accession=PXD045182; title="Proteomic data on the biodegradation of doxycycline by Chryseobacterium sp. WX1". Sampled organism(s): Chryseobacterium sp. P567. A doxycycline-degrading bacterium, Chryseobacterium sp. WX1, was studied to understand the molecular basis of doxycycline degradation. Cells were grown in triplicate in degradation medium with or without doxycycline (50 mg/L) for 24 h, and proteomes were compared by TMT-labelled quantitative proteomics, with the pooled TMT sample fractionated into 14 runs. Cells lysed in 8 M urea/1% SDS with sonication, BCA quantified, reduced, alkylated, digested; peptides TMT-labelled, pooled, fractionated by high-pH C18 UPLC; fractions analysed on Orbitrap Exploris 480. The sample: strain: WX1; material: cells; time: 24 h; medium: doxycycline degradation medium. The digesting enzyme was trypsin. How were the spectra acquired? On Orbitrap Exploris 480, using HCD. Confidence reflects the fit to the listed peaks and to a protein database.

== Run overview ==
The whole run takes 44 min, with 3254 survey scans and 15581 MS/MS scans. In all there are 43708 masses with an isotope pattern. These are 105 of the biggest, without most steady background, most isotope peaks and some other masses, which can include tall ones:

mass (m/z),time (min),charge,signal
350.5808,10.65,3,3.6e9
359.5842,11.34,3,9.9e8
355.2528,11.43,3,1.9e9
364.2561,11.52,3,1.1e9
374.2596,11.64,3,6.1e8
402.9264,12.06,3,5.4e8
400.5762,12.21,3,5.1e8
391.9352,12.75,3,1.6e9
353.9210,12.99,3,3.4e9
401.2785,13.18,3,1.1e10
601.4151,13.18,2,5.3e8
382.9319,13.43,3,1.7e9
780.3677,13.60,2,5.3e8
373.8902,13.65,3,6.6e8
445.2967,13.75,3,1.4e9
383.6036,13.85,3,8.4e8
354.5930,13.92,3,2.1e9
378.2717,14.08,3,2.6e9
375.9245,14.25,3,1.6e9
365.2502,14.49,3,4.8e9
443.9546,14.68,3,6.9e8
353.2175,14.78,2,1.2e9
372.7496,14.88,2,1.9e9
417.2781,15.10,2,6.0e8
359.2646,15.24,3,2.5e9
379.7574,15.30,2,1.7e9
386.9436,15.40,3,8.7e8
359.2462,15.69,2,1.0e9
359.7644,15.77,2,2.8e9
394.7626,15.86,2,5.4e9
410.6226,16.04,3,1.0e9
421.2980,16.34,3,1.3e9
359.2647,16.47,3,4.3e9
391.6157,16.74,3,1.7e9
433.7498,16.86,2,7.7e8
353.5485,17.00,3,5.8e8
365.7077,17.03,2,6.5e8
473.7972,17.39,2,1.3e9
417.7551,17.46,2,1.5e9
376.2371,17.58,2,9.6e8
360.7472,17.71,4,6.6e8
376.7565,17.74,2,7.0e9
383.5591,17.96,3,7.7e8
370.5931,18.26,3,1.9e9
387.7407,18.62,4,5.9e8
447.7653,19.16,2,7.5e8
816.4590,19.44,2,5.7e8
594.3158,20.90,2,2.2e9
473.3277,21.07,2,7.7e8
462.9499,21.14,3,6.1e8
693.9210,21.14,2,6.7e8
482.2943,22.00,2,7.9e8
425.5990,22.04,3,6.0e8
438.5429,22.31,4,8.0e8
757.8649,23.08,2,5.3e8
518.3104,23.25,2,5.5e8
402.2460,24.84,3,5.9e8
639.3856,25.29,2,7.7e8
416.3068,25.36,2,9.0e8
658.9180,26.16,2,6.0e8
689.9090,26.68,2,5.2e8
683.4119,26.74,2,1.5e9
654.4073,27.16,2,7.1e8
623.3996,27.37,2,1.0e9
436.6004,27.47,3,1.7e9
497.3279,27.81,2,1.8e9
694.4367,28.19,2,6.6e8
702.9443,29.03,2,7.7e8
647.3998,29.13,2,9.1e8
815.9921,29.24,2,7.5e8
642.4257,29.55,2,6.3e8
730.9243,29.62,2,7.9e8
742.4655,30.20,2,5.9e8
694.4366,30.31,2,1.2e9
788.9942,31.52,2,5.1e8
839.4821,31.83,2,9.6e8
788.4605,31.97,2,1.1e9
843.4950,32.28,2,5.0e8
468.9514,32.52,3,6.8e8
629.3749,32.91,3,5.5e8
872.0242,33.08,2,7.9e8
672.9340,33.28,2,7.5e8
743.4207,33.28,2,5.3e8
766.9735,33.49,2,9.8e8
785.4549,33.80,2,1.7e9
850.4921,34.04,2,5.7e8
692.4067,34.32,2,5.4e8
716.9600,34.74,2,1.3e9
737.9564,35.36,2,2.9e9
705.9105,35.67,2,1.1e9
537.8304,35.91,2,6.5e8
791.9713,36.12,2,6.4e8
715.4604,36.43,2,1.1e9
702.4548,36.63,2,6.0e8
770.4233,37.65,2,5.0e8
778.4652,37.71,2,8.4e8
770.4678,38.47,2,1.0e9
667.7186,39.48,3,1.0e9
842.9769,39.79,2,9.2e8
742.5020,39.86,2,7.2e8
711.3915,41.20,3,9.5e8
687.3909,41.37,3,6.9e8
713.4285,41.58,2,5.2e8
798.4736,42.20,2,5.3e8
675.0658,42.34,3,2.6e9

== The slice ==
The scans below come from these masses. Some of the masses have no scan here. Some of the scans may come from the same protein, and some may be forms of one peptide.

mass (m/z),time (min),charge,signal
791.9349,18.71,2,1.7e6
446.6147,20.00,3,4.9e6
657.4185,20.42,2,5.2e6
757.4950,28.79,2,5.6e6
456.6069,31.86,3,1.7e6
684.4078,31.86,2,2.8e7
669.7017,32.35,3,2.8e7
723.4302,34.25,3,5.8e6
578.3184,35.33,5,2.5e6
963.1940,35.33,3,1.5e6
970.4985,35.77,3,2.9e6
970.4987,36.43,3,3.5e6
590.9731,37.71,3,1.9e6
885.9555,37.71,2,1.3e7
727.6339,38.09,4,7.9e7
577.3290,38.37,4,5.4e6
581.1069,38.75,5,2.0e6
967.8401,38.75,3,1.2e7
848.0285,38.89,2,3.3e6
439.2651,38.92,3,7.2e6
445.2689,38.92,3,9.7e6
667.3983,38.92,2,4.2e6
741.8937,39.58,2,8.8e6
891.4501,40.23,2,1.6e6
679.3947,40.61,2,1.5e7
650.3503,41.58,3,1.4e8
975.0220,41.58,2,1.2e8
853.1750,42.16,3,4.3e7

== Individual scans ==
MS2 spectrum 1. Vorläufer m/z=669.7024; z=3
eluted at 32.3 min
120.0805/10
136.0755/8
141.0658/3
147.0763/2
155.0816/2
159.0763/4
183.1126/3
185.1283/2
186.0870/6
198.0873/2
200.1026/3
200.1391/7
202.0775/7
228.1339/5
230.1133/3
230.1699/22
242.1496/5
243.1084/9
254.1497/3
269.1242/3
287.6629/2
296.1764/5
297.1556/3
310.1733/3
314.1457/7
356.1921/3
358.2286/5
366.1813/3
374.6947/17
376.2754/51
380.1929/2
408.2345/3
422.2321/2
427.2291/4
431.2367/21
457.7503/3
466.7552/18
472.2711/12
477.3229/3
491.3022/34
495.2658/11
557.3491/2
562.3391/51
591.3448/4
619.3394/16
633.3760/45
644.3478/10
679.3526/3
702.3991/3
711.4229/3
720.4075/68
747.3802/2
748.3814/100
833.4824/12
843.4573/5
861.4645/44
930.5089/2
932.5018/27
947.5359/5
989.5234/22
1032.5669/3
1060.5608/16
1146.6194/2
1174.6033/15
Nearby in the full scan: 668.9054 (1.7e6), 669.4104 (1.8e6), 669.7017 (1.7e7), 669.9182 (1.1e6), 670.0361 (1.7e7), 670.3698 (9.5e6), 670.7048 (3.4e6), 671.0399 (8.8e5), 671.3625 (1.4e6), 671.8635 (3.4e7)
Top candidate: (+229.16)-QNFEIAGANLSAADK(+229.16)
Confidence in the match: 0.99
From: M3 family peptidase (EU348_13950, A0A411DPH5, Chryseobacterium indologenes)
Interpreted peaks: 120.0805: Imm-F | 141.0658: int(SA-18) | 159.0763: int(SA) | 185.1283: int(IA) | 186.0870: int(AN) | 200.1026: int(AGA) | 200.1391: int(NL-28) | 228.1339: int(NL) | 230.1133: int(SAA) | 230.1699: cleaved tag | 242.1496: int(IAG) | 243.1084: int(GAN) | 314.1457: int(AGAN) | 356.1921: int(GANL) | 358.2286: b1 | 376.2754: y1 | 472.2711: b2 | 491.3022: y2 | 562.3391: y3 | 591.3448: a3 | 619.3394: b3 | 633.3760: y4 | 702.3991: y5-18 | 720.4075: y5 | 748.3814: b4 | 843.4573: b5-18 | 861.4645: b5 | 930.5089: y7-17 | 932.5018: b6 | 947.5359: y7 | 989.5234: b7 | 1032.5669: a8 | 1060.5608: b8 | 1146.6194: y10 | 1174.6033: b9

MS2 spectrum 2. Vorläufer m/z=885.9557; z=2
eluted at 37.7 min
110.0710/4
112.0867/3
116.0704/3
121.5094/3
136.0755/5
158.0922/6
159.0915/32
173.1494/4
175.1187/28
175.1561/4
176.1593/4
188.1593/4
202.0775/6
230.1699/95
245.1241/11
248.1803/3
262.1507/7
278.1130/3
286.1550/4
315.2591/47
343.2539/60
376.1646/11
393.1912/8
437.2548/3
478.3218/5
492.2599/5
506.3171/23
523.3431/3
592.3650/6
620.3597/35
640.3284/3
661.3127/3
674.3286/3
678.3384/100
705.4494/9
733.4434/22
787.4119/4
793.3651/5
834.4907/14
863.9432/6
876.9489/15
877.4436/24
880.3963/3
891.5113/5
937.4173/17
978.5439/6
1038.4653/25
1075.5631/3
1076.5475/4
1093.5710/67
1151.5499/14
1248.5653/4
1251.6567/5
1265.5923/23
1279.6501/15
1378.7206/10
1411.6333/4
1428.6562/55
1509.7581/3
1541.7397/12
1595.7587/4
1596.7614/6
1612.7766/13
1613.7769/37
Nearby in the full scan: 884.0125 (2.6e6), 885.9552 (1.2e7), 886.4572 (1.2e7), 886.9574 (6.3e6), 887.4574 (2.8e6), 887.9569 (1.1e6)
Top candidate: (+229.16)-IYNLTGSDWVMSR
Confidence in the match: 0.99
From: Carbonic anhydrase (EG352_16525, A0A1Z3W733, Chryseobacterium indologenes)
Interpreted peaks: 112.0867: Imm-R-17 | 136.0755: Imm-Y | 158.0922: y1-17 | 159.0915: Imm-W | 175.1187: y1 | 230.1699: cleaved tag | 245.1241: y2-17 | 262.1507: y2 | 278.1130: int(YN) | 286.1550: int(WV) | 315.2591: a1 | 343.2539: b1 | 376.1646: y3-17 | 393.1912: y3 | 478.3218: a2 | 492.2599: y4 | 506.3171: b2 | 592.3650: a3 | 620.3597: b3 | 661.3127: y5-17 | 678.3384: y5 | 705.4494: a4 | 733.4434: b4 | 793.3651: y6 | 834.4907: b5 | 876.9489: precursor-18^2+ | 877.4436: precursor-17^2+ | 880.3963: y7 | 891.5113: b6 | 937.4173: y8 | 978.5439: b7 | 1038.4653: y9 | 1075.5631: b8-18 | 1076.5475: b8-17 | 1093.5710: b8 | 1151.5499: y10 | 1248.5653: y11-17 | 1251.6567: a9 | 1265.5923: y11 | 1279.6501: b9 | 1378.7206: b10 | 1411.6333: y12-17 | 1428.6562: y12 | 1509.7581: b11

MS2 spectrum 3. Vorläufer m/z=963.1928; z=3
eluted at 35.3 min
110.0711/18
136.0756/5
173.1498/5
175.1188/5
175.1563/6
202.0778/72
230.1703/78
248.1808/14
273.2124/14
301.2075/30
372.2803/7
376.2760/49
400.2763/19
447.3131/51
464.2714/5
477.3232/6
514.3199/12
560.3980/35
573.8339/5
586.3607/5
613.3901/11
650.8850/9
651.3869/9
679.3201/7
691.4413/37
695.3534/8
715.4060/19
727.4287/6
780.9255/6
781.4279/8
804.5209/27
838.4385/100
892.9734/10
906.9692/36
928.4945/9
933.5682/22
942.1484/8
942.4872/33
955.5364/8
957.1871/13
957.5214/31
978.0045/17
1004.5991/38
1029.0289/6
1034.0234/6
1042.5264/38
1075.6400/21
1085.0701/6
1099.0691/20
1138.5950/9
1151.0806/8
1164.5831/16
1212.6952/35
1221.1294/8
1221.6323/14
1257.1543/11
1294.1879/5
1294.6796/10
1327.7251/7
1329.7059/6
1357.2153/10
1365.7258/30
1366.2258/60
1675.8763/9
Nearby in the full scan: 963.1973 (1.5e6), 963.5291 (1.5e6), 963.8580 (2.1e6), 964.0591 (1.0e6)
Top candidate: (+229.16)-AVNVNSK(+229.16)EEMDHAAELMIAK(+229.16)
Confidence in the match: 0.99
From: Citrate synthase (EG352_17360, A0A1Z3W7E1, Chryseobacterium indologenes)
Interpreted peaks: 110.0711: Imm-H | 230.1703: cleaved tag | 273.2124: a1 | 301.2075: b1 | 372.2803: a2 | 376.2760: y1 | 400.2763: b2 | 447.3131: y2 | 514.3199: b3 | 560.3980: y3 | 586.3607: b7^2+ | 613.3901: b4 | 650.8850: b8^2+ | 651.3869: b8^2+ iso1 | 691.4413: y4 | 715.4060: b9^2+ | 727.4287: b5 | 780.9255: b10^2+ | 781.4279: b10^2+ iso1 | 804.5209: y5 | 838.4385: b11^2+ | 906.9692: b12^2+ | 933.5682: y6 | 942.4872: b13^2+ | 957.1871: precursor-18^3+ | 957.5214: precursor-17^3+ | 978.0045: b14^2+ | 1004.5991: y7 | 1034.0234: b15-17^2+ | 1042.5264: b15^2+ | 1075.6400: y8 | 1099.0691: b16^2+ | 1164.5831: b17^2+ | 1212.6952: y9 | 1221.1294: b18^2+ | 1221.6323: b18^2+ iso1 | 1294.1879: y19^2+ | 1294.6796: y19^2+ iso1 | 1327.7251: y10 | 1675.8763: b11

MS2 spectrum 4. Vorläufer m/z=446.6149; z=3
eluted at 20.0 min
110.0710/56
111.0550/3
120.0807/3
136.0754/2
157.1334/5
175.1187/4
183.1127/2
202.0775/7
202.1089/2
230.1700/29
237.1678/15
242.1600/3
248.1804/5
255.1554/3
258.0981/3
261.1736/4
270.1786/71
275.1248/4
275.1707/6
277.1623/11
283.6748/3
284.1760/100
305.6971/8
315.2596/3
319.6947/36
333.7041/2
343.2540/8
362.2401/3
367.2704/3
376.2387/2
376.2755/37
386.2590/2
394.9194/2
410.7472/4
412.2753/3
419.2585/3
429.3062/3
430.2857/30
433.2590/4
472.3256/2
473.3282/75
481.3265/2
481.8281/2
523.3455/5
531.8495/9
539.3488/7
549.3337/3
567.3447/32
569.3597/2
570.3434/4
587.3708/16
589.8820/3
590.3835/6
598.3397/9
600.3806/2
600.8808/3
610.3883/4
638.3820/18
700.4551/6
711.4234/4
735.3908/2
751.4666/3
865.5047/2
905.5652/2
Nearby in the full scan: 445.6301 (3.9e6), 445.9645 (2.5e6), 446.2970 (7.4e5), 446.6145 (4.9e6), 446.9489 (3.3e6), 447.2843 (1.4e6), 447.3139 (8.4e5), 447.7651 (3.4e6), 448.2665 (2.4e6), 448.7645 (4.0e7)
Top candidate: (+229.16)-LSHALNPK(+229.16)
Confidence in the match: 0.99
From: DEAD/DEAH box helicase (AOB46_12040, A0A0N0IW53, Chryseobacterium indologenes)
Interpreted peaks: 110.0710: Imm-H | 230.1700: cleaved tag | 237.1678: y2^2+ | 275.1707: b3-18^2+ | 284.1760: b3^2+ | 315.2596: a1 | 319.6947: b4^2+ | 343.2540: b1 | 376.2387: b5^2+ | 376.2755: y1 | 412.2753: b2-18 | 430.2857: b2 | 433.2590: b6^2+ | 473.3282: y2 | 539.3488: a3 | 549.3337: b3-18 | 567.3447: b3 | 569.3597: y3-18 | 570.3434: y3-17 | 587.3708: y3 | 610.3883: a4 | 638.3820: b4 | 700.4551: y4 | 751.4666: b5 | 865.5047: b6

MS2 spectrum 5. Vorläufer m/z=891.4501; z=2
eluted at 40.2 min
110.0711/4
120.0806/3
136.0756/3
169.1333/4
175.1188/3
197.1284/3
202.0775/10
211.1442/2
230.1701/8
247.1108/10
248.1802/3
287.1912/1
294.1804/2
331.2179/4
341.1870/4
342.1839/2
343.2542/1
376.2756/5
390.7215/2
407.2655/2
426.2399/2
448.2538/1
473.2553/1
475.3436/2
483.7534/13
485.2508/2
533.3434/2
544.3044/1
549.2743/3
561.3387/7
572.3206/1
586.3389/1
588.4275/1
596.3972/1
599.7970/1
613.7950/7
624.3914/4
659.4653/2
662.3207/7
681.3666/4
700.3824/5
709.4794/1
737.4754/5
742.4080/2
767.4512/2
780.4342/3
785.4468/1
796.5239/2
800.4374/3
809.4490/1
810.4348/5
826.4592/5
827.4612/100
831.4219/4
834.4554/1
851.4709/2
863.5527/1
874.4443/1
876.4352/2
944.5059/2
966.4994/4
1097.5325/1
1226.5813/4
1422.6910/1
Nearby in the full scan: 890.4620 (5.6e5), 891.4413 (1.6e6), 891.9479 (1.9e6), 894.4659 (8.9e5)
Top candidate: (+229.16)-GWAHVADMEPVIPM
Confidence in the match: 0.99
From: Acyltransferase domain-containing protein (EU348_06885, A0A411DKL9, Chryseobacterium indologenes)
Interpreted peaks: 110.0711: Imm-H | 230.1701: cleaved tag | 247.1108: y2 | 287.1912: b1 | 342.1839: y3-18 | 407.2655: int(PVIP) | 483.7534: b7^2+ | 544.3044: b3 | 549.2743: b8^2+ | 613.7950: b9^2+ | 662.3207: b10^2+ | 681.3666: b4 | 780.4342: b5 | 851.4709: b6 | 966.4994: b7 | 1097.5325: b8 | 1226.5813: b9 | 1422.6910: b11

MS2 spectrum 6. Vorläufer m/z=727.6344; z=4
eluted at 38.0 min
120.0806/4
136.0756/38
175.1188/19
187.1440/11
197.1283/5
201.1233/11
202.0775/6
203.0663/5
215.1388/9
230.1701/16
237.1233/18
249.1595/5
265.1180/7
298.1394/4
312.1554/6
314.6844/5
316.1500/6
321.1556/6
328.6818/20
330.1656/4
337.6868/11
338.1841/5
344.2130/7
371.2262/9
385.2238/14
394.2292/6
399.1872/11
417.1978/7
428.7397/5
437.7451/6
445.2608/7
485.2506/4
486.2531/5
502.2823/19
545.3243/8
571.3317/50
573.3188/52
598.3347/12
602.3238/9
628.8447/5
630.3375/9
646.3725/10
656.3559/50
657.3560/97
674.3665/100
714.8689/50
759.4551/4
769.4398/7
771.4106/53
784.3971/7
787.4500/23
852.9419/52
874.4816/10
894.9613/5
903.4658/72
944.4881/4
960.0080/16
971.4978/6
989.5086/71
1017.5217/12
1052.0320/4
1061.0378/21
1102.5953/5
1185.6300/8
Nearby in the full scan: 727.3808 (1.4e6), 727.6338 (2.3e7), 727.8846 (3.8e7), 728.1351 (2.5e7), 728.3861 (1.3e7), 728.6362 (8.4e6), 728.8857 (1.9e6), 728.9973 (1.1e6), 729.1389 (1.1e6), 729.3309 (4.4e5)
Top candidate: (+229.16)-NTGATISDITYLDGDK(+229.16)GELFYR
Confidence in the match: 0.50
Also possible: (+229.16)-NTGATLSDITYLDGDK(+229.16)GELFYR (0.50)
From: Citrate synthase (EG352_17360, A0A1Z3W7E1, Chryseobacterium indologenes)
Interpreted peaks, taking the likeliest candidate: 120.0806: Imm-F | 136.0756: Imm-Y | 175.1188: y1 | 187.1440: int(TI-28) | 197.1283: int(TI-18) | 201.1233: int(IS) | 203.0663: int(SD) | 215.1388: int(TI) | 230.1701: cleaved tag | 237.1233: int(TY-28) | 265.1180: int(TY) | 298.1394: int(ISD-18) | 312.1554: int(DIT-18) | 316.1500: int(ISD) | 321.1556: y2-17 | 330.1656: int(DIT) | 338.1841: y2 | 344.2130: b1 | 417.1978: int(TISD) | 445.2608: b2 | 485.2506: y3 | 502.2823: b3 | 545.3243: a4 | 571.3317: y7^2+ | 573.3188: b4 | 598.3347: y4 | 628.8447: y8^2+ | 646.3725: a5 | 656.3559: b5-18 | 657.3560: y9^2+ | 674.3665: b5 | 714.8689: y10^2+ | 759.4551: a6 | 769.4398: b6-18 | 771.4106: y11^2+ | 784.3971: y6 | 787.4500: b6 | 852.9419: y12^2+ | 874.4816: b7 | 894.9613: y13-17^2+ | 903.4658: y13^2+ | 960.0080: y14^2+ | 971.4978: b8-18 | 989.5086: b8 | 1017.5217: y15^2+ | 1052.0320: y16-18^2+ | 1061.0378: y16^2+ | 1102.5953: b9 | 1185.6300: b10-18

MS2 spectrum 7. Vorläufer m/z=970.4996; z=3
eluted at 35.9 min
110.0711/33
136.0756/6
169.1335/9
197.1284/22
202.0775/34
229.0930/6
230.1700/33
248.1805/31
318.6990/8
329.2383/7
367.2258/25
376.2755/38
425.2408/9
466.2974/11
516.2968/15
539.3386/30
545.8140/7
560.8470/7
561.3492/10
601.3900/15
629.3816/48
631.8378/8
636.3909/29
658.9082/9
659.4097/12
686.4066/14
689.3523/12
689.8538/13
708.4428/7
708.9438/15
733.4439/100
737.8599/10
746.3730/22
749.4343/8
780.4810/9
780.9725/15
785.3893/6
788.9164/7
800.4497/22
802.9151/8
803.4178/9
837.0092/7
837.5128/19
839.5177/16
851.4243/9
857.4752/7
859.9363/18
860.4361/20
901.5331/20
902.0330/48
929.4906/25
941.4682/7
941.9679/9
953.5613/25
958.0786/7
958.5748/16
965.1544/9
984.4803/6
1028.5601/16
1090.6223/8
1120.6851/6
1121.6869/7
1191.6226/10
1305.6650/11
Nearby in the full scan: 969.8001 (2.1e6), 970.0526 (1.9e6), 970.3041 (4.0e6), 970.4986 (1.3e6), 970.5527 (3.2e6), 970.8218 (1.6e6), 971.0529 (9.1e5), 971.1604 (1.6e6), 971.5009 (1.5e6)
Top candidate: (+229.16)-TQGLPLNHGDN(+0.98)NLNYVENFYK(+229.16)
Confidence in the match: 0.95
From: Citrate synthase (EG352_17360, A0A1Z3W7E1, Chryseobacterium indologenes)
Interpreted peaks: 110.0711: Imm-H | 136.0756: Imm-Y | 230.1700: cleaved tag | 376.2755: y1 | 516.2968: b3 | 539.3386: y2 | 545.8140: b8^2+ | 601.3900: a4 | 629.3816: b4 | 631.8378: b10^2+ | 686.4066: y3 | 689.3523: b11^2+ | 689.8538: b11^2+ iso1 | 737.8599: b12-17^2+ | 746.3730: b12^2+ | 800.4497: y4 | 802.9151: b13^2+ | 803.4178: b13^2+ iso1 | 839.5177: b6 | 851.4243: b14-17^2+ | 859.9363: b14^2+ | 860.4361: b14^2+ iso1 | 929.4906: y5 | 941.4682: b15^2+ | 941.9679: b15^2+ iso1 | 953.5613: b7 | 1028.5601: y6 | 1090.6223: b8 | 1191.6226: y7 | 1305.6650: y8

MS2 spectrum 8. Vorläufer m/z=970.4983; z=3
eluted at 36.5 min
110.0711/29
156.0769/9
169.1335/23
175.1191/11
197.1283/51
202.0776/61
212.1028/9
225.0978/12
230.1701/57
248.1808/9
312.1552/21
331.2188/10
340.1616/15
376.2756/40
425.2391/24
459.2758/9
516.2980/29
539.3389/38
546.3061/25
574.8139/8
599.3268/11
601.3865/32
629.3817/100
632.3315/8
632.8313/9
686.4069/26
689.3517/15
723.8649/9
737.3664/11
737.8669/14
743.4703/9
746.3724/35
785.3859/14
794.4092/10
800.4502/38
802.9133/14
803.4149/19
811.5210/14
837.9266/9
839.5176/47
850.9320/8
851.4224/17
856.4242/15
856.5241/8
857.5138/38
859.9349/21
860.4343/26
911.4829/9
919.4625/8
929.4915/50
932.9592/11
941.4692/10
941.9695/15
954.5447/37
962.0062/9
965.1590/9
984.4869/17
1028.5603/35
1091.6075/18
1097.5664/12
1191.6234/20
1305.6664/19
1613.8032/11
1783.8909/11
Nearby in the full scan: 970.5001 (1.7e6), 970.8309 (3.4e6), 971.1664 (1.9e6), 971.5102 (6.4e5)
The same precursor as scan 7. A modification may sit on another residue here, which would move the fragments between the two sites. Recurring here: scan 7's y1, y2, y3, y4, y5, y6, y7 and y8.
Top candidate: (+229.16)-TQGLPLN(+0.98)HGDNNLNYVENFYK(+229.16)
Confidence in the match: 0.99
From: Citrate synthase (EG352_17360, A0A1Z3W7E1, Chryseobacterium indologenes)
Interpreted peaks: 110.0711: Imm-H | 230.1701: cleaved tag | 331.2188: b1 | 376.2756: y1 | 459.2758: b2 | 516.2980: b3 | 539.3389: y2 | 546.3061: b8^2+ | 574.8139: b9^2+ | 601.3865: a4 | 629.3817: b4 | 632.3315: b10^2+ | 632.8313: b10^2+ iso1 | 686.4069: y3 | 689.3517: b11^2+ | 737.3664: b12-18^2+ | 737.8669: b12-18^2+ iso1 | 746.3724: b12^2+ | 800.4502: y4 | 802.9133: b13^2+ | 803.4149: b13^2+ iso1 | 811.5210: a6 | 839.5176: b6 | 850.9320: b14-18^2+ | 851.4224: b14-17^2+ | 859.9349: b14^2+ | 860.4343: y20^3+ | 911.4829: y5-18 | 929.4915: y5 | 932.9592: b15-17^2+ | 941.4692: b15^2+ | 941.9695: b15^2+ iso1 | 954.5447: b7 | 1028.5603: y6 | 1091.6075: b8 | 1191.6234: y7 | 1305.6664: y8

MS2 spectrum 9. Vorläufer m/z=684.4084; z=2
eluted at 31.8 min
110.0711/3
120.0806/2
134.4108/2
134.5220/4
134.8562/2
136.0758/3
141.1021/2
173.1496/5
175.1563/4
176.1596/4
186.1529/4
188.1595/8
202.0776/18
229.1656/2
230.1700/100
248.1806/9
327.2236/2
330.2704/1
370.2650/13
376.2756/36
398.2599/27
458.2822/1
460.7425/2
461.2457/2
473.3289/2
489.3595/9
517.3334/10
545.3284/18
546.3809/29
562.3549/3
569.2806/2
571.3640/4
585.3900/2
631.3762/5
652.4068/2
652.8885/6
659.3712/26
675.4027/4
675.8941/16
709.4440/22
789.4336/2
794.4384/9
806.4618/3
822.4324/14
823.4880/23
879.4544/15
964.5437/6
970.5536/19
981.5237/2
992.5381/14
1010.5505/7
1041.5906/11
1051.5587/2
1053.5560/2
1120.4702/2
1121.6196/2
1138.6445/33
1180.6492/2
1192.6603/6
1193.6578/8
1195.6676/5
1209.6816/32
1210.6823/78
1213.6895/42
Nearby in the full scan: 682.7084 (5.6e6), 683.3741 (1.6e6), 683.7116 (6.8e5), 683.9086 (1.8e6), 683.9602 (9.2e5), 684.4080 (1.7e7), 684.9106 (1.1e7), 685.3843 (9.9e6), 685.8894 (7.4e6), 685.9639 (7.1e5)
Top candidate: (+229.16)-PAFNYGLK(+229.16)
Confidence in the match: 0.99
From: M3 family peptidase (EU348_13950, A0A411DPH5, Chryseobacterium indologenes)
Interpreted peaks: 120.0806: Imm-F | 136.0758: Imm-Y | 230.1700: cleaved tag | 327.2236: b1 | 370.2650: a2 | 376.2756: y1 | 398.2599: b2 | 489.3595: y2 | 517.3334: a3 | 545.3284: b3 | 546.3809: y3 | 631.3762: a4 | 659.3712: b4 | 675.4027: precursor-18^2+ | 675.8941: precursor-17^2+ | 709.4440: y4 | 794.4384: a5 | 806.4618: y5-17 | 822.4324: b5 | 823.4880: y5 | 879.4544: b6 | 964.5437: a7 | 970.5536: y6 | 992.5381: b7 | 1041.5906: y7

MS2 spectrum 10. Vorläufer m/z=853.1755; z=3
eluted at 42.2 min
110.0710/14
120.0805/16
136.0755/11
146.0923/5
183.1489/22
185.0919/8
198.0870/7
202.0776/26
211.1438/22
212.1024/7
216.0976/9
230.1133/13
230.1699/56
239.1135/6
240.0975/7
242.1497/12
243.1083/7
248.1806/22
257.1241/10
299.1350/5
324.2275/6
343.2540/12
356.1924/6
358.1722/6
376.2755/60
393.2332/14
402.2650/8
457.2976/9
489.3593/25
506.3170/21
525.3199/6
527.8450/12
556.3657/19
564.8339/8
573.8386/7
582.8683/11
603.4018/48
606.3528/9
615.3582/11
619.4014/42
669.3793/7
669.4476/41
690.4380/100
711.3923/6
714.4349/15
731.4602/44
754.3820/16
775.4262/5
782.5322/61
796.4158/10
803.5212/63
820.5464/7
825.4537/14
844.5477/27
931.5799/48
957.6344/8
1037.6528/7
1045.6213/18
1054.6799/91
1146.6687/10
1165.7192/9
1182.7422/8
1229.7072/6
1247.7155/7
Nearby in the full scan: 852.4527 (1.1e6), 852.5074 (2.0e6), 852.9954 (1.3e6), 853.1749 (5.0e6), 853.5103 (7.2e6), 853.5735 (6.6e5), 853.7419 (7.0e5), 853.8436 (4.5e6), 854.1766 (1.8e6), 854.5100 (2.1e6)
Top candidate: (+229.16)-YLLALQNTTQQPLLQNLK(+229.16)
Confidence in the match: 0.99
From: M3 family peptidase (EU348_13950, A0A411DPH5, Chryseobacterium indologenes)
Interpreted peaks: 136.0755: Imm-Y | 183.1489: int(PL-28) | 198.0870: int(NT-18) | 211.1438: int(PL) | 212.1024: int(TQ-18) | 216.0976: int(NT) | 230.1133: int(TQ) | 230.1699: cleaved tag | 242.1497: int(LQ) | 243.1083: int(QN) | 257.1241: int(QQ) | 324.2275: int(PLL) | 356.1924: int(LQN) | 358.1722: int(TQQ) | 376.2755: y1 | 393.2332: b1 | 489.3593: y2 | 506.3170: b2 | 527.8450: y7^2+ | 603.4018: y3 | 619.4014: b3 | 690.4380: b4 | 714.4349: y4-17 | 731.4602: y4 | 803.5212: b5 | 844.5477: y5 | 931.5799: b6 | 957.6344: y6 | 1037.6528: y7-17 | 1045.6213: b7 | 1054.6799: y7 | 1146.6687: b8 | 1165.7192: y8-17 | 1182.7422: y8 | 1229.7072: b9-18 | 1247.7155: b9

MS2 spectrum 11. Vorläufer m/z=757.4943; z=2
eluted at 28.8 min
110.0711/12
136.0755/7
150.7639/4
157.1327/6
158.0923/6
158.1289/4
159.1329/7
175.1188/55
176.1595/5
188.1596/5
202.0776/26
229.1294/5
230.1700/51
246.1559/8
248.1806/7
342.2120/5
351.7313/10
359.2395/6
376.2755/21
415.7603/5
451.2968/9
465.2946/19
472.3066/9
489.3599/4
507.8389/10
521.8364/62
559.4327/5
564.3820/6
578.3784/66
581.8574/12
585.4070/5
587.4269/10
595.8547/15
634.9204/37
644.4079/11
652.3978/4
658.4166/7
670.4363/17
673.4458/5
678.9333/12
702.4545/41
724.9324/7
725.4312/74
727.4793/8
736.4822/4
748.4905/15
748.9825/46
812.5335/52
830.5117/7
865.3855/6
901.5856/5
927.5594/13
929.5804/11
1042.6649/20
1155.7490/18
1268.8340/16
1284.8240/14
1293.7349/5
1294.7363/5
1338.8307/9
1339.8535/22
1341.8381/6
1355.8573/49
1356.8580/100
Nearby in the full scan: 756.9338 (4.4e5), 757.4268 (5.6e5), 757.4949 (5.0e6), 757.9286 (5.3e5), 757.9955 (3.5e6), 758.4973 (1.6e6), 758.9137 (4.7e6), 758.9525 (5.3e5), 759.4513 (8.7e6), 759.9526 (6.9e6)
Top candidate: (+229.16)-K(+229.16)DQVLILAR
Confidence in the match: 0.99
From: Acyltransferase domain-containing protein (EU348_06885, A0A411DKL9, Chryseobacterium indologenes)
Interpreted peaks: 158.0923: y1-17 | 175.1188: y1 | 229.1294: y2-17 | 230.1700: cleaved tag | 246.1559: y2 | 342.2120: y3-17 | 359.2395: y3 | 465.2946: b4^2+ | 521.8364: b5^2+ | 559.4327: a1 | 578.3784: b6^2+ | 585.4070: y5 | 587.4269: b1 | 634.9204: b7^2+ | 670.4363: b8^2+ | 702.4545: b2 | 748.4905: precursor-18^2+ | 748.9825: precursor-17^2+ | 812.5335: y7 | 830.5117: b3 | 901.5856: a4 | 927.5594: y8 | 929.5804: b4 | 1042.6649: b5 | 1155.7490: b6 | 1268.8340: b7

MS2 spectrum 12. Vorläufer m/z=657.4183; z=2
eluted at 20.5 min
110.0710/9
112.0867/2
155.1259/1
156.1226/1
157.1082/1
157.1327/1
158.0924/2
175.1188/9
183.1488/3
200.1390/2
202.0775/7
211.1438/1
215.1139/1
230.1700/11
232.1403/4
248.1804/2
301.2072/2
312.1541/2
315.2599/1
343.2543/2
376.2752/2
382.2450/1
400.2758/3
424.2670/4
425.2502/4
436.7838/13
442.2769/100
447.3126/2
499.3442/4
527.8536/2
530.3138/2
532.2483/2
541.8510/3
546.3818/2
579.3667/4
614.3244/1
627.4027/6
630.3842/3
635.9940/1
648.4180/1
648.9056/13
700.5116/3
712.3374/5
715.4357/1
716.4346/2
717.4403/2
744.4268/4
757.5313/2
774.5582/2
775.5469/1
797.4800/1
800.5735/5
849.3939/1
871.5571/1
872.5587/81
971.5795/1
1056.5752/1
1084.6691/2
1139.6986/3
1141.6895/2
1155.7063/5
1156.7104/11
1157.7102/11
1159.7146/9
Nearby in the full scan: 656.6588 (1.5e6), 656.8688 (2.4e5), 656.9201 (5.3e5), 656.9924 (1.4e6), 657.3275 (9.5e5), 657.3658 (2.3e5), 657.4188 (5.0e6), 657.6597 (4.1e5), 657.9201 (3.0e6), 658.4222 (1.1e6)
Top candidate: (+229.16)-LK(+229.16)GDPIGR
Confidence in the match: 0.99
From: Citrate synthase (EG352_17360, A0A1Z3W7E1, Chryseobacterium indologenes)
Interpreted peaks: 112.0867: Imm-R-17 | 157.1082: y1-18 | 158.0924: y1-17 | 175.1188: y1 | 183.1488: int(PI-28) | 211.1438: int(PI) | 215.1139: y2-17 | 230.1700: cleaved tag | 232.1403: y2 | 315.2599: a1 | 343.2543: b1 | 424.2670: y4-18 | 425.2502: y4-17 | 436.7838: b4^2+ | 442.2769: y4 | 530.3138: int(K(+229.16)GD) | 541.8510: b6^2+ | 614.3244: y6 | 648.4180: precursor-18^2+ | 648.9056: precursor-17^2+ | 700.5116: b2 | 757.5313: b3 | 872.5587: b4 | 971.5795: y7

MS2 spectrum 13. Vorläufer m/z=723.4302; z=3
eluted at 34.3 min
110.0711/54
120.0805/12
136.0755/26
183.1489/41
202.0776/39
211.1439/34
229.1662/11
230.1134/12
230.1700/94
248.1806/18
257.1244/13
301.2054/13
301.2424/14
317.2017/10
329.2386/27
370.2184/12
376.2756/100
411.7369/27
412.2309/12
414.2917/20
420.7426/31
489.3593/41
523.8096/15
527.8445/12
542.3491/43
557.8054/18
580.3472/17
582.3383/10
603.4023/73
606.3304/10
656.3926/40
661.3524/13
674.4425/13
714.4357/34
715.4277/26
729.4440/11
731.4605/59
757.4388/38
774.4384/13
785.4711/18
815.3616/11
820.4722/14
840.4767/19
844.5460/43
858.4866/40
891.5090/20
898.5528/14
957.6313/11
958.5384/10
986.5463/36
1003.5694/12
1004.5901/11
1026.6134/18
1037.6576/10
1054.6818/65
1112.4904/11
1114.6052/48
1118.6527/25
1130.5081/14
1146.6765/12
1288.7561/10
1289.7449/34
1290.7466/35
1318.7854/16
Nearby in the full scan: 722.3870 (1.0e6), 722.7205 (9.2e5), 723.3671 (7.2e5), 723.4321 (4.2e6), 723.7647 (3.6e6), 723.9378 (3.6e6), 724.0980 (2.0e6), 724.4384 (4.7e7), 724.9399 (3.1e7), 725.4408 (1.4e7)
Compared with scan 10, the neutral mass is about 389.24 Da lighter. The peaks in common include scan 10's y1, y2, y3, y4, y5, y6, y7 and y7^2+. Moved by the same mass: scan 10's b4 to 301.2054 (b1 here), b5 to 414.2917 (b2 here), b6 to 542.3491 (b3 here), b7 to 656.3926 (b4 here), b8 to 757.4388 (b5 here).
Top candidate: (+229.16)-ALQNTTQQPLLQNLK(+229.16)
Confidence in the match: 0.99
From: M3 family peptidase (EU348_13950, A0A411DPH5, Chryseobacterium indologenes)
Interpreted peaks: 183.1489: int(PL-28) | 211.1439: int(PL) | 230.1134: int(TQ) | 230.1700: cleaved tag | 257.1244: int(QQ) | 301.2054: b1 | 376.2756: y1 | 414.2917: b2 | 489.3593: y2 | 527.8445: y7^2+ | 542.3491: b3 | 603.4023: y3 | 656.3926: b4 | 714.4357: y4-17 | 729.4440: a5 | 731.4605: y4 | 757.4388: b5 | 840.4767: b6-18 | 844.5460: y5 | 858.4866: b6 | 957.6313: y6 | 986.5463: b7 | 1037.6576: y7-17 | 1054.6818: y7 | 1114.6052: b8

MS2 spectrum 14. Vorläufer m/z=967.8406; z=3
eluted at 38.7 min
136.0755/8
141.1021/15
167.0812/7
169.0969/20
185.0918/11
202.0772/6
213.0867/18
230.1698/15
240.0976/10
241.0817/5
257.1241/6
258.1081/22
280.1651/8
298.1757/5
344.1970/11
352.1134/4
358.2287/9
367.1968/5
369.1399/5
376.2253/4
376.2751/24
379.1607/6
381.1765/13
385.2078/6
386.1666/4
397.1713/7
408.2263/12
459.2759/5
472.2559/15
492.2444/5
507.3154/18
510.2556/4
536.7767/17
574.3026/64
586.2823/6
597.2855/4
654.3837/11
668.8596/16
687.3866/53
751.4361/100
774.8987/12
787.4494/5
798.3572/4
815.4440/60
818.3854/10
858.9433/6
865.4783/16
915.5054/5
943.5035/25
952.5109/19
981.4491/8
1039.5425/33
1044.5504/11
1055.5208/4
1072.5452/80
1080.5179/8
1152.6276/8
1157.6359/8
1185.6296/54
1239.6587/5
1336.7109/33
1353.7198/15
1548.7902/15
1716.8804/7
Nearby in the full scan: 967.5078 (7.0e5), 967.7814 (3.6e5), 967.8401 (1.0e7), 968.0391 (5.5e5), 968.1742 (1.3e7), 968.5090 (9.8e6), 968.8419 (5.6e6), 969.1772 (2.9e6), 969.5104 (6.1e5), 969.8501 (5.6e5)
Top candidate: (+229.16)-QTDIQQELPAPDP(+15.99)SLASNPFMK(+229.16)
Confidence in the match: 0.98
From: M3 family peptidase (EU348_13950, A0A411DPH5, Chryseobacterium indologenes)
Interpreted peaks: 141.1021: int(PA-28) | 169.0969: int(PA) | 185.0918: int(PD-28) | 213.0867: int(PD) | 230.1698: cleaved tag | 240.0976: int(QE-18) | 257.1241: int(QQ) | 258.1081: int(QE) | 358.2287: b1 | 376.2253: y4^2+ | 376.2751: y1 | 381.1765: int(PAPD) | 385.2078: int(P(+15.99)SLA) | 386.1666: int(QQE) | 397.1713: int(APDP(+15.99)) | 459.2759: b2 | 507.3154: y2 | 574.3026: b3 | 586.2823: int(P(+15.99)SLASN) | 597.2855: int(PDP(+15.99)SLA) | 654.3837: y3 | 668.8596: y10^2+ | 687.3866: b4 | 751.4361: y4 | 774.8987: y12^2+ | 787.4494: a5 | 815.4440: b5 | 858.9433: y14^2+ | 865.4783: y5 | 915.5054: a6 | 943.5035: b6 | 952.5109: y6 | 1044.5504: a7 | 1055.5208: b7-17 | 1072.5452: b7 | 1157.6359: a8 | 1185.6296: b8 | 1336.7109: y10 | 1353.7198: b10 | 1548.7902: y12 | 1716.8804: y14

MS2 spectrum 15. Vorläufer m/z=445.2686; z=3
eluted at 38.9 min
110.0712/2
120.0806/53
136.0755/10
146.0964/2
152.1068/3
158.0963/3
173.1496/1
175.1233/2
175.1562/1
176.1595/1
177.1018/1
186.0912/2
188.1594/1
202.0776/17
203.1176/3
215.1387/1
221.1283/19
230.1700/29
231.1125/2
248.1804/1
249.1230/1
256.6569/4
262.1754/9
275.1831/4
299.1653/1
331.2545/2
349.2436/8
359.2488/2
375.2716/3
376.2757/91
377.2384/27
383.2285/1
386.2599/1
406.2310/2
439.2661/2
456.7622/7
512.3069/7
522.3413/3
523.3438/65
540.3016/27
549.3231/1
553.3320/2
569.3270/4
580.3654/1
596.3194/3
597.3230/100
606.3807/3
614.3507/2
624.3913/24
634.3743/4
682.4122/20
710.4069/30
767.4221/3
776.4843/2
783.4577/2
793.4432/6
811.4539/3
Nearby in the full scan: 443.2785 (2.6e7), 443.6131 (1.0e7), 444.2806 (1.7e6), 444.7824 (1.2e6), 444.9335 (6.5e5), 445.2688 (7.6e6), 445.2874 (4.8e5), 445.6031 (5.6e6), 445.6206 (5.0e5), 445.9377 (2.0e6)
Top candidate: (+229.16)-FYGLTFK(+229.16)
Confidence in the match: 0.99
From: M3 family peptidase (EU348_13950, A0A411DPH5, Chryseobacterium indologenes)
Interpreted peaks: 120.0806: Imm-F | 136.0755: Imm-Y | 215.1387: int(LT) | 221.1283: int(TF-28) | 230.1700: cleaved tag | 231.1125: int(TF-18) | 249.1230: int(TF) | 262.1754: y2^2+ | 349.2436: a1 | 359.2488: y1-17 | 376.2757: y1 | 377.2384: b1 | 439.2661: precursor-18^3+ | 512.3069: a2 | 523.3438: y2 | 540.3016: b2 | 569.3270: a3 | 597.3230: b3 | 606.3807: y3-18 | 624.3913: y3 | 682.4122: a4 | 710.4069: b4 | 776.4843: y5-18 | 783.4577: a5 | 793.4432: b5-18 | 811.4539: b5

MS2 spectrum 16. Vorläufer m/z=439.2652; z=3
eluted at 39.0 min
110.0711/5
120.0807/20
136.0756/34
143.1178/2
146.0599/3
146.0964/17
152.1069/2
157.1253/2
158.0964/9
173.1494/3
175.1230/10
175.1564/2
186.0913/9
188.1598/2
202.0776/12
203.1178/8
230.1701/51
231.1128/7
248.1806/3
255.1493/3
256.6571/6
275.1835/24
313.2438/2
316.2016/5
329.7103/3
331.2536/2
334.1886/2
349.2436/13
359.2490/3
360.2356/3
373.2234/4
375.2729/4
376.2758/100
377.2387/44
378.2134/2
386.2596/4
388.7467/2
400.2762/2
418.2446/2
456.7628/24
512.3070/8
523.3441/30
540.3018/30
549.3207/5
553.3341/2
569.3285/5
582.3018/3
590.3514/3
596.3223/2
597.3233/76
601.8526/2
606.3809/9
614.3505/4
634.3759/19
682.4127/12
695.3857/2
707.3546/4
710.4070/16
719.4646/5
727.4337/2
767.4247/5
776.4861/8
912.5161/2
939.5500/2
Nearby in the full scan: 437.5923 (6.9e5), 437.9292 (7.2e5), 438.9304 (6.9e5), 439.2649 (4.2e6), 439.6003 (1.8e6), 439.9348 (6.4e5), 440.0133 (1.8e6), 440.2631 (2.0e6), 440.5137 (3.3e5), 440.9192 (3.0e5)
Against scan 15, this peptide measures about 18.01 Da lighter. The peaks in common include scan 15's b1, b2, b3, b4, y1 and y2. Shifted by that mass: scan 15's y3 to 606.3809.
Top candidate: (+229.16)-FYGLT(-18.01)FK(+229.16)
Confidence in the match: 0.90
From: M3 family peptidase (EU348_13950, A0A411DPH5, Chryseobacterium indologenes)
Interpreted peaks: 120.0807: Imm-F | 136.0756: Imm-Y | 203.1178: int(T(-18.01)F-28) | 230.1701: cleaved tag | 231.1128: int(T(-18.01)F) | 349.2436: a1 | 359.2490: y1-17 | 360.2356: y4^2+ | 376.2758: y1 | 377.2387: b1 | 388.7467: y5^2+ | 512.3070: a2 | 523.3441: y2 | 540.3018: b2 | 569.3285: a3 | 597.3233: b3 | 606.3809: y3 | 682.4127: a4 | 710.4070: b4 | 719.4646: y4 | 776.4861: y5 | 939.5500: y6

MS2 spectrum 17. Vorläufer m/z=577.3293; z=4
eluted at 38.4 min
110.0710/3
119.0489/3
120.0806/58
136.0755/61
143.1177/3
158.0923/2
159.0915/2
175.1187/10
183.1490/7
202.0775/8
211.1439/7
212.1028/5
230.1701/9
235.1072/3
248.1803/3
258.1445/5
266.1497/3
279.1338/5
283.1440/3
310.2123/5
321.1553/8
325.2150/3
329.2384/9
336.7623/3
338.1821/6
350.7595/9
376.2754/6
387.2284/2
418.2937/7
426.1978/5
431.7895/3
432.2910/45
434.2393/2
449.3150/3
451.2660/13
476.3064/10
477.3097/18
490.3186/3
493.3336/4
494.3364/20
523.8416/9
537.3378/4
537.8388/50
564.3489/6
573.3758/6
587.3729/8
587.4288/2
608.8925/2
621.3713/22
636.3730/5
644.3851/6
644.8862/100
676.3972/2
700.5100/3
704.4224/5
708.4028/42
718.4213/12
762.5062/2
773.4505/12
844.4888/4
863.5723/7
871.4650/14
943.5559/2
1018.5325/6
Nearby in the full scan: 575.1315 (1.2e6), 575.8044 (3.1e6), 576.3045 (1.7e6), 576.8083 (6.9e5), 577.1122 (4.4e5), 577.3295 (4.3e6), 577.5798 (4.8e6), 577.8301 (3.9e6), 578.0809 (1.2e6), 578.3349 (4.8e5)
Top candidate: (+229.16)-K(+229.16)LYPNVDFYSGIIYR
Confidence in the match: 0.99
From: Citrate synthase (EG352_17360, A0A1Z3W7E1, Chryseobacterium indologenes)
Interpreted peaks: 120.0806: Imm-F | 136.0755: Imm-Y | 158.0923: y1-17 | 175.1187: y1 | 212.1028: int(PN) | 230.1701: cleaved tag | 258.1445: int(SGI) | 321.1553: y2-17 | 338.1821: y2 | 350.7595: b2^2+ | 426.1978: int(PNVD) | 432.2910: b3^2+ | 434.2393: y3-17 | 451.2660: y3 | 537.8388: b5^2+ | 564.3489: y4 | 587.3729: b6^2+ | 587.4288: b1 | 621.3713: y5 | 636.3730: b7-17^2+ | 644.8862: b7^2+ | 700.5100: b2 | 708.4028: y6 | 718.4213: b8^2+ | 863.5723: b3 | 871.4650: y7 | 1018.5325: y8

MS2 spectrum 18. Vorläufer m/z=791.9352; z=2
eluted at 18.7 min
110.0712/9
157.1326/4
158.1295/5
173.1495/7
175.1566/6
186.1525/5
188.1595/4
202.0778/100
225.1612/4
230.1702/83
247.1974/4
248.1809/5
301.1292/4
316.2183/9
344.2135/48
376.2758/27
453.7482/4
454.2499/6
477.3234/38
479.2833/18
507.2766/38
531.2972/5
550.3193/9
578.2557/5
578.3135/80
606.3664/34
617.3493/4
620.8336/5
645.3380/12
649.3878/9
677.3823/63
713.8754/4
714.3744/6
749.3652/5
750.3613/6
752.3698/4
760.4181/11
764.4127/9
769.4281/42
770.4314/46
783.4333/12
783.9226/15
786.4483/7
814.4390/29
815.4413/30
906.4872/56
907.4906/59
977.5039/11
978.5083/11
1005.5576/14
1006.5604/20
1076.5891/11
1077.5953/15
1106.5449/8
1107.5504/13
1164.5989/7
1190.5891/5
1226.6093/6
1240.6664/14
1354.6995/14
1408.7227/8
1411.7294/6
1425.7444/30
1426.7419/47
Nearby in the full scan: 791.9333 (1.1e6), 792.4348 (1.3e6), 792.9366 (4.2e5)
Top candidate: (+229.16)-NYAVHYETK(+229.16)
Confidence in the match: 0.99
From: M3 family peptidase (EU348_13950, A0A411DPH5, Chryseobacterium indologenes)
Interpreted peaks: 110.0712: Imm-H | 230.1702: cleaved tag | 301.1292: int(HY) | 316.2183: a1 | 344.2135: b1 | 376.2758: y1 | 453.7482: y5^2+ | 477.3234: y2 | 479.2833: a2 | 507.2766: b2 | 550.3193: a3 | 578.3135: b3 | 606.3664: y3 | 649.3878: a4 | 677.3823: b4 | 769.4281: y4 | 786.4483: a5 | 814.4390: b5 | 815.4413: b5 iso1 | 906.4872: y5 | 907.4906: y5 iso1 | 977.5039: b6 | 978.5083: b6 iso1 | 1005.5576: y6 | 1076.5891: y7 | 1077.5953: y7 iso1 | 1106.5449: b7

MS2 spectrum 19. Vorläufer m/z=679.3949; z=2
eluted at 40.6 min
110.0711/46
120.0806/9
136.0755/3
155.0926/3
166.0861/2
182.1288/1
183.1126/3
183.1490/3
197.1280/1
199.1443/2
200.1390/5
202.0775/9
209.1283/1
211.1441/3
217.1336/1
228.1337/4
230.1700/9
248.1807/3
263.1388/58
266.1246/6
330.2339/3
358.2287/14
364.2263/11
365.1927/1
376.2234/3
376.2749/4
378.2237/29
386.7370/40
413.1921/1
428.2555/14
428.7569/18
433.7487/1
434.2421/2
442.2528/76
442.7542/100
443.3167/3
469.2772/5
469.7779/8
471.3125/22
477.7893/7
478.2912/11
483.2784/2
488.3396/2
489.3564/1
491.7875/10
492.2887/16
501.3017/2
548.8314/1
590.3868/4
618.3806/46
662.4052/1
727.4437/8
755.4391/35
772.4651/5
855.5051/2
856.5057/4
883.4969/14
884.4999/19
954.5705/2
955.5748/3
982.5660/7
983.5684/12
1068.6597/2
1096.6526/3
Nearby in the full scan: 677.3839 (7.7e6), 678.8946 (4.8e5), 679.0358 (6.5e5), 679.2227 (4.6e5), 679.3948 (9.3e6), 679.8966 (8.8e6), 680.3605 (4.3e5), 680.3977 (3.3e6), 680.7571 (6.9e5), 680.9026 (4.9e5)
Top candidate: (+229.16)-QIFHQVLPF
Confidence in the match: 0.99
From: Acyltransferase domain-containing protein (EU348_06885, A0A411DKL9, Chryseobacterium indologenes)
Interpreted peaks: 110.0711: Imm-H | 120.0806: Imm-F | 166.0861: y1 | 183.1490: int(LP-28) | 200.1390: int(QV-28) | 211.1441: int(LP) | 228.1337: int(QV) | 230.1700: cleaved tag | 263.1388: y2 | 266.1246: int(HQ) | 330.2339: a1 | 358.2287: b1 | 365.1927: int(HQV) | 376.2234: y3 | 378.2237: b4^2+ | 413.1921: int(FHQ) | 442.2528: b5^2+ | 443.3167: a2 | 471.3125: b2 | 483.2784: b6-17^2+ | 491.7875: b6^2+ | 590.3868: a3 | 618.3806: b3 | 727.4437: a4 | 755.4391: b4 | 855.5051: a5 | 883.4969: b5 | 954.5705: a6 | 982.5660: b6

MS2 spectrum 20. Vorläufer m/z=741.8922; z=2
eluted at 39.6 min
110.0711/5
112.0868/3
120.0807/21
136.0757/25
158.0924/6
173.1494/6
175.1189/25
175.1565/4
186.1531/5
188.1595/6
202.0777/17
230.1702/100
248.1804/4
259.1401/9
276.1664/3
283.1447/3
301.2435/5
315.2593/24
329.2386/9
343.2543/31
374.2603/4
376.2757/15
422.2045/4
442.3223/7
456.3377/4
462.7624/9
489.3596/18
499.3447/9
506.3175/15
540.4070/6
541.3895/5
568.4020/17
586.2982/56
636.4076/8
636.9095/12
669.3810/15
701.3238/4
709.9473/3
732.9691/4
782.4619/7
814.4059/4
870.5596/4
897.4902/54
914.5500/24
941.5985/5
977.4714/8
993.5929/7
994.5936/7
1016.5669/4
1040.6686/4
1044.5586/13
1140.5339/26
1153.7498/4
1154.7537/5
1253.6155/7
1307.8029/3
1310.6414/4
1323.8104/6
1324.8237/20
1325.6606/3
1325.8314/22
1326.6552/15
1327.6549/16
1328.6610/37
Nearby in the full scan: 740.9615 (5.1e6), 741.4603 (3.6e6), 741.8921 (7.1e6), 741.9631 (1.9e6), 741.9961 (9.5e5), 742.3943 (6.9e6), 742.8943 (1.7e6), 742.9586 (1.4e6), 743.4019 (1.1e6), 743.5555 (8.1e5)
Top candidate: (+229.16)-IYYLDFYTR
Confidence in the match: 0.99
From: M3 family peptidase (EU348_13950, A0A411DPH5, Chryseobacterium indologenes)
Interpreted peaks: 112.0868: Imm-R-17 | 120.0807: Imm-F | 136.0757: Imm-Y | 158.0924: y1-17 | 175.1189: y1 | 230.1702: cleaved tag | 259.1401: y2-17 | 276.1664: y2 | 315.2593: a1 | 343.2543: b1 | 422.2045: y3-17 | 506.3175: b2 | 586.2982: y4 | 669.3810: b3 | 701.3238: y5 | 782.4619: b4 | 814.4059: y6 | 897.4902: b5 | 977.4714: y7 | 1016.5669: a6 | 1044.5586: b6 | 1140.5339: y8

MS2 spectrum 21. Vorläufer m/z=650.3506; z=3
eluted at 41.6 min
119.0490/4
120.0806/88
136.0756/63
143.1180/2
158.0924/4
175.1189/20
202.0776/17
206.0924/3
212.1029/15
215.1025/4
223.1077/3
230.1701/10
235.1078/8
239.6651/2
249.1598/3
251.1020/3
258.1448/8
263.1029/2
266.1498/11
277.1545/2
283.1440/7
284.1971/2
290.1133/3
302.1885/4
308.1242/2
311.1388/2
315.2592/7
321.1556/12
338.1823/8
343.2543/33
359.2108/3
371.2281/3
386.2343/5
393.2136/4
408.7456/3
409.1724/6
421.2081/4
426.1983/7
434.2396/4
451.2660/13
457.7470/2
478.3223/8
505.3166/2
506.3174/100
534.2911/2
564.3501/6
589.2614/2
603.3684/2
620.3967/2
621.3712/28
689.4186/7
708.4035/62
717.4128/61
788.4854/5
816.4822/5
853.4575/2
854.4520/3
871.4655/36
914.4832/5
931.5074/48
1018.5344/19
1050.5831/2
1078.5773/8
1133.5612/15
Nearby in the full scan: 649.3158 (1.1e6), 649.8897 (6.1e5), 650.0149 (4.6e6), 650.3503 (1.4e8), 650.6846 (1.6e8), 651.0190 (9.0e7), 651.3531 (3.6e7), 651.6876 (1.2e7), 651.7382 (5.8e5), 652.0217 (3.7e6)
Against scan 17, this peptide measures about 357.26 Da lighter. The peaks in common include that scan's y1, y2, y3, y4, y5, y6, y7 and y8. Moved by the same mass: scan 17's b2 to 343.2543 (b1 here), b3 to 506.3174 (b2 here).
Top candidate: (+229.16)-LYPNVDFYSGIIYR
Confidence in the match: 0.99
From: Citrate synthase (EG352_17360, A0A1Z3W7E1, Chryseobacterium indologenes)
Interpreted peaks: 120.0806: Imm-F | 136.0756: Imm-Y | 158.0924: y1-17 | 175.1189: y1 | 212.1029: int(PN) | 215.1025: int(VD) | 223.1077: int(YS-28) | 230.1701: cleaved tag | 235.1078: int(DF-28) | 249.1598: int(IY-28) | 251.1020: int(YS) | 258.1448: int(SGI) | 263.1029: int(DF) | 277.1545: int(IY) | 283.1440: int(FY-28) | 284.1971: int(GII) | 290.1133: int(YSG-18) | 308.1242: int(YSG) | 311.1388: int(FY) | 315.2592: a1 | 321.1556: y2-17 | 338.1823: y2 | 343.2543: b1 | 371.2281: int(SGII) | 421.2081: int(YSGI) | 426.1983: int(PNVD) | 434.2396: y3-17 | 451.2660: y3 | 478.3223: a2 | 506.3174: b2 | 564.3501: y4 | 603.3684: b3 | 621.3712: y5 | 689.4186: a4 | 708.4035: y6 | 717.4128: b4 | 788.4854: a5 | 816.4822: b5 | 853.4575: y7-18 | 871.4655: y7 | 914.4832: b6-17 | 931.5074: b6 | 1018.5344: y8 | 1050.5831: a7 | 1078.5773: b7 | 1133.5612: y9

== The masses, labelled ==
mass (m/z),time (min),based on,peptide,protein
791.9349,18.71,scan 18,(+229.16)-NYAVHYETK(+229.16),M3 family peptidase (A0A411DPH5)
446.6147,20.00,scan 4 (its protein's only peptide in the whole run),(+229.16)-LSHALNPK(+229.16),DEAD/DEAH box helicase (A0A0N0IW53) (rests on one peptide)
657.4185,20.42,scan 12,(+229.16)-LK(+229.16)GDPIGR,Citrate synthase (A0A1Z3W7E1)
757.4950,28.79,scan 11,(+229.16)-K(+229.16)DQVLILAR,Acyltransferase domain-containing protein (A0A411DKL9)
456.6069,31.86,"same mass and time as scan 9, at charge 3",(+229.16)-PAFNYGLK(+229.16),M3 family peptidase (A0A411DPH5)
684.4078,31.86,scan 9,(+229.16)-PAFNYGLK(+229.16),M3 family peptidase (A0A411DPH5)
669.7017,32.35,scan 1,(+229.16)-QNFEIAGANLSAADK(+229.16),M3 family peptidase (A0A411DPH5)
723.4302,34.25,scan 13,(+229.16)-ALQNTTQQPLLQNLK(+229.16),M3 family peptidase (A0A411DPH5)
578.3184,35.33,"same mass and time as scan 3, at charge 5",(+229.16)-AVNVNSK(+229.16)EEMDHAAELMIAK(+229.16),Citrate synthase (A0A1Z3W7E1)
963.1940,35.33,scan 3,(+229.16)-AVNVNSK(+229.16)EEMDHAAELMIAK(+229.16),Citrate synthase (A0A1Z3W7E1)
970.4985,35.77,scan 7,(+229.16)-TQGLPLNHGDN(+0.98)NLNYVENFYK(+229.16),Citrate synthase (A0A1Z3W7E1)
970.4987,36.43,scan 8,(+229.16)-TQGLPLN(+0.98)HGDNNLNYVENFYK(+229.16),Citrate synthase (A0A1Z3W7E1)
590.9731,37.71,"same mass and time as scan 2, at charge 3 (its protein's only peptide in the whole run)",(+229.16)-IYNLTGSDWVMSR,Carbonic anhydrase (A0A1Z3W733) (rests on one peptide)
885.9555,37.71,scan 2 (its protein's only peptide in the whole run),(+229.16)-IYNLTGSDWVMSR,Carbonic anhydrase (A0A1Z3W733) (rests on one peptide)
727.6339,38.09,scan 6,(+229.16)-NTGATISDITYLDGDK(+229.16)GELFYR (I or L uncertain),Citrate synthase (A0A1Z3W7E1)
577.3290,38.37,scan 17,(+229.16)-K(+229.16)LYPNVDFYSGIIYR,Citrate synthase (A0A1Z3W7E1)
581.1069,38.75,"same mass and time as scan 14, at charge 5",(+229.16)-QTDIQQELPAPDP(+15.99)SLASNPFMK(+229.16),M3 family peptidase (A0A411DPH5)
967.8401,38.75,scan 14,(+229.16)-QTDIQQELPAPDP(+15.99)SLASNPFMK(+229.16),M3 family peptidase (A0A411DPH5)
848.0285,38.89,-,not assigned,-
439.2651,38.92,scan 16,(+229.16)-FYGLT(-18.01)FK(+229.16),M3 family peptidase (A0A411DPH5)
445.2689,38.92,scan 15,(+229.16)-FYGLTFK(+229.16),M3 family peptidase (A0A411DPH5)
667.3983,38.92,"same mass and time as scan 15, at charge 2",(+229.16)-FYGLTFK(+229.16),M3 family peptidase (A0A411DPH5)
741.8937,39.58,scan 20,(+229.16)-IYYLDFYTR,M3 family peptidase (A0A411DPH5)
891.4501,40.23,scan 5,(+229.16)-GWAHVADMEPVIPM,Acyltransferase domain-containing protein (A0A411DKL9)
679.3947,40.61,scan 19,(+229.16)-QIFHQVLPF,Acyltransferase domain-containing protein (A0A411DKL9)
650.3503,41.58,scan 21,(+229.16)-LYPNVDFYSGIIYR,Citrate synthase (A0A1Z3W7E1)
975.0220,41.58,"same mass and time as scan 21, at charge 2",(+229.16)-LYPNVDFYSGIIYR,Citrate synthase (A0A1Z3W7E1)
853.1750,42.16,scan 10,(+229.16)-YLLALQNTTQQPLLQNLK(+229.16),M3 family peptidase (A0A411DPH5)

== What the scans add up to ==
- Scans 1, 9, 10, 13, 14, 15, 16, 18 and 20: 8 peptides of M3 family peptidase (EU348_13950, A0A411DPH5, Chryseobacterium indologenes). These scans cover residues 24-45, 66-73, 173-187, 249-266, 409-415, 442-450 and 549-557 of its 713 residues.
- Scans 3, 6, 7, 8, 12, 17 and 21: 6 peptides of Citrate synthase (EG352_17360, A0A1Z3W7E1, Chryseobacterium indologenes). These scans cover residues 49-70, 149-168, 180-200, 358-372 and 402-409 of its 428 residues.
- Scans 5, 11 and 19: 3 peptides of Acyltransferase domain-containing protein (EU348_06885, A0A411DKL9, Chryseobacterium indologenes). These scans cover residues 463-471, 693-701 and 964-977 of its 1416 residues.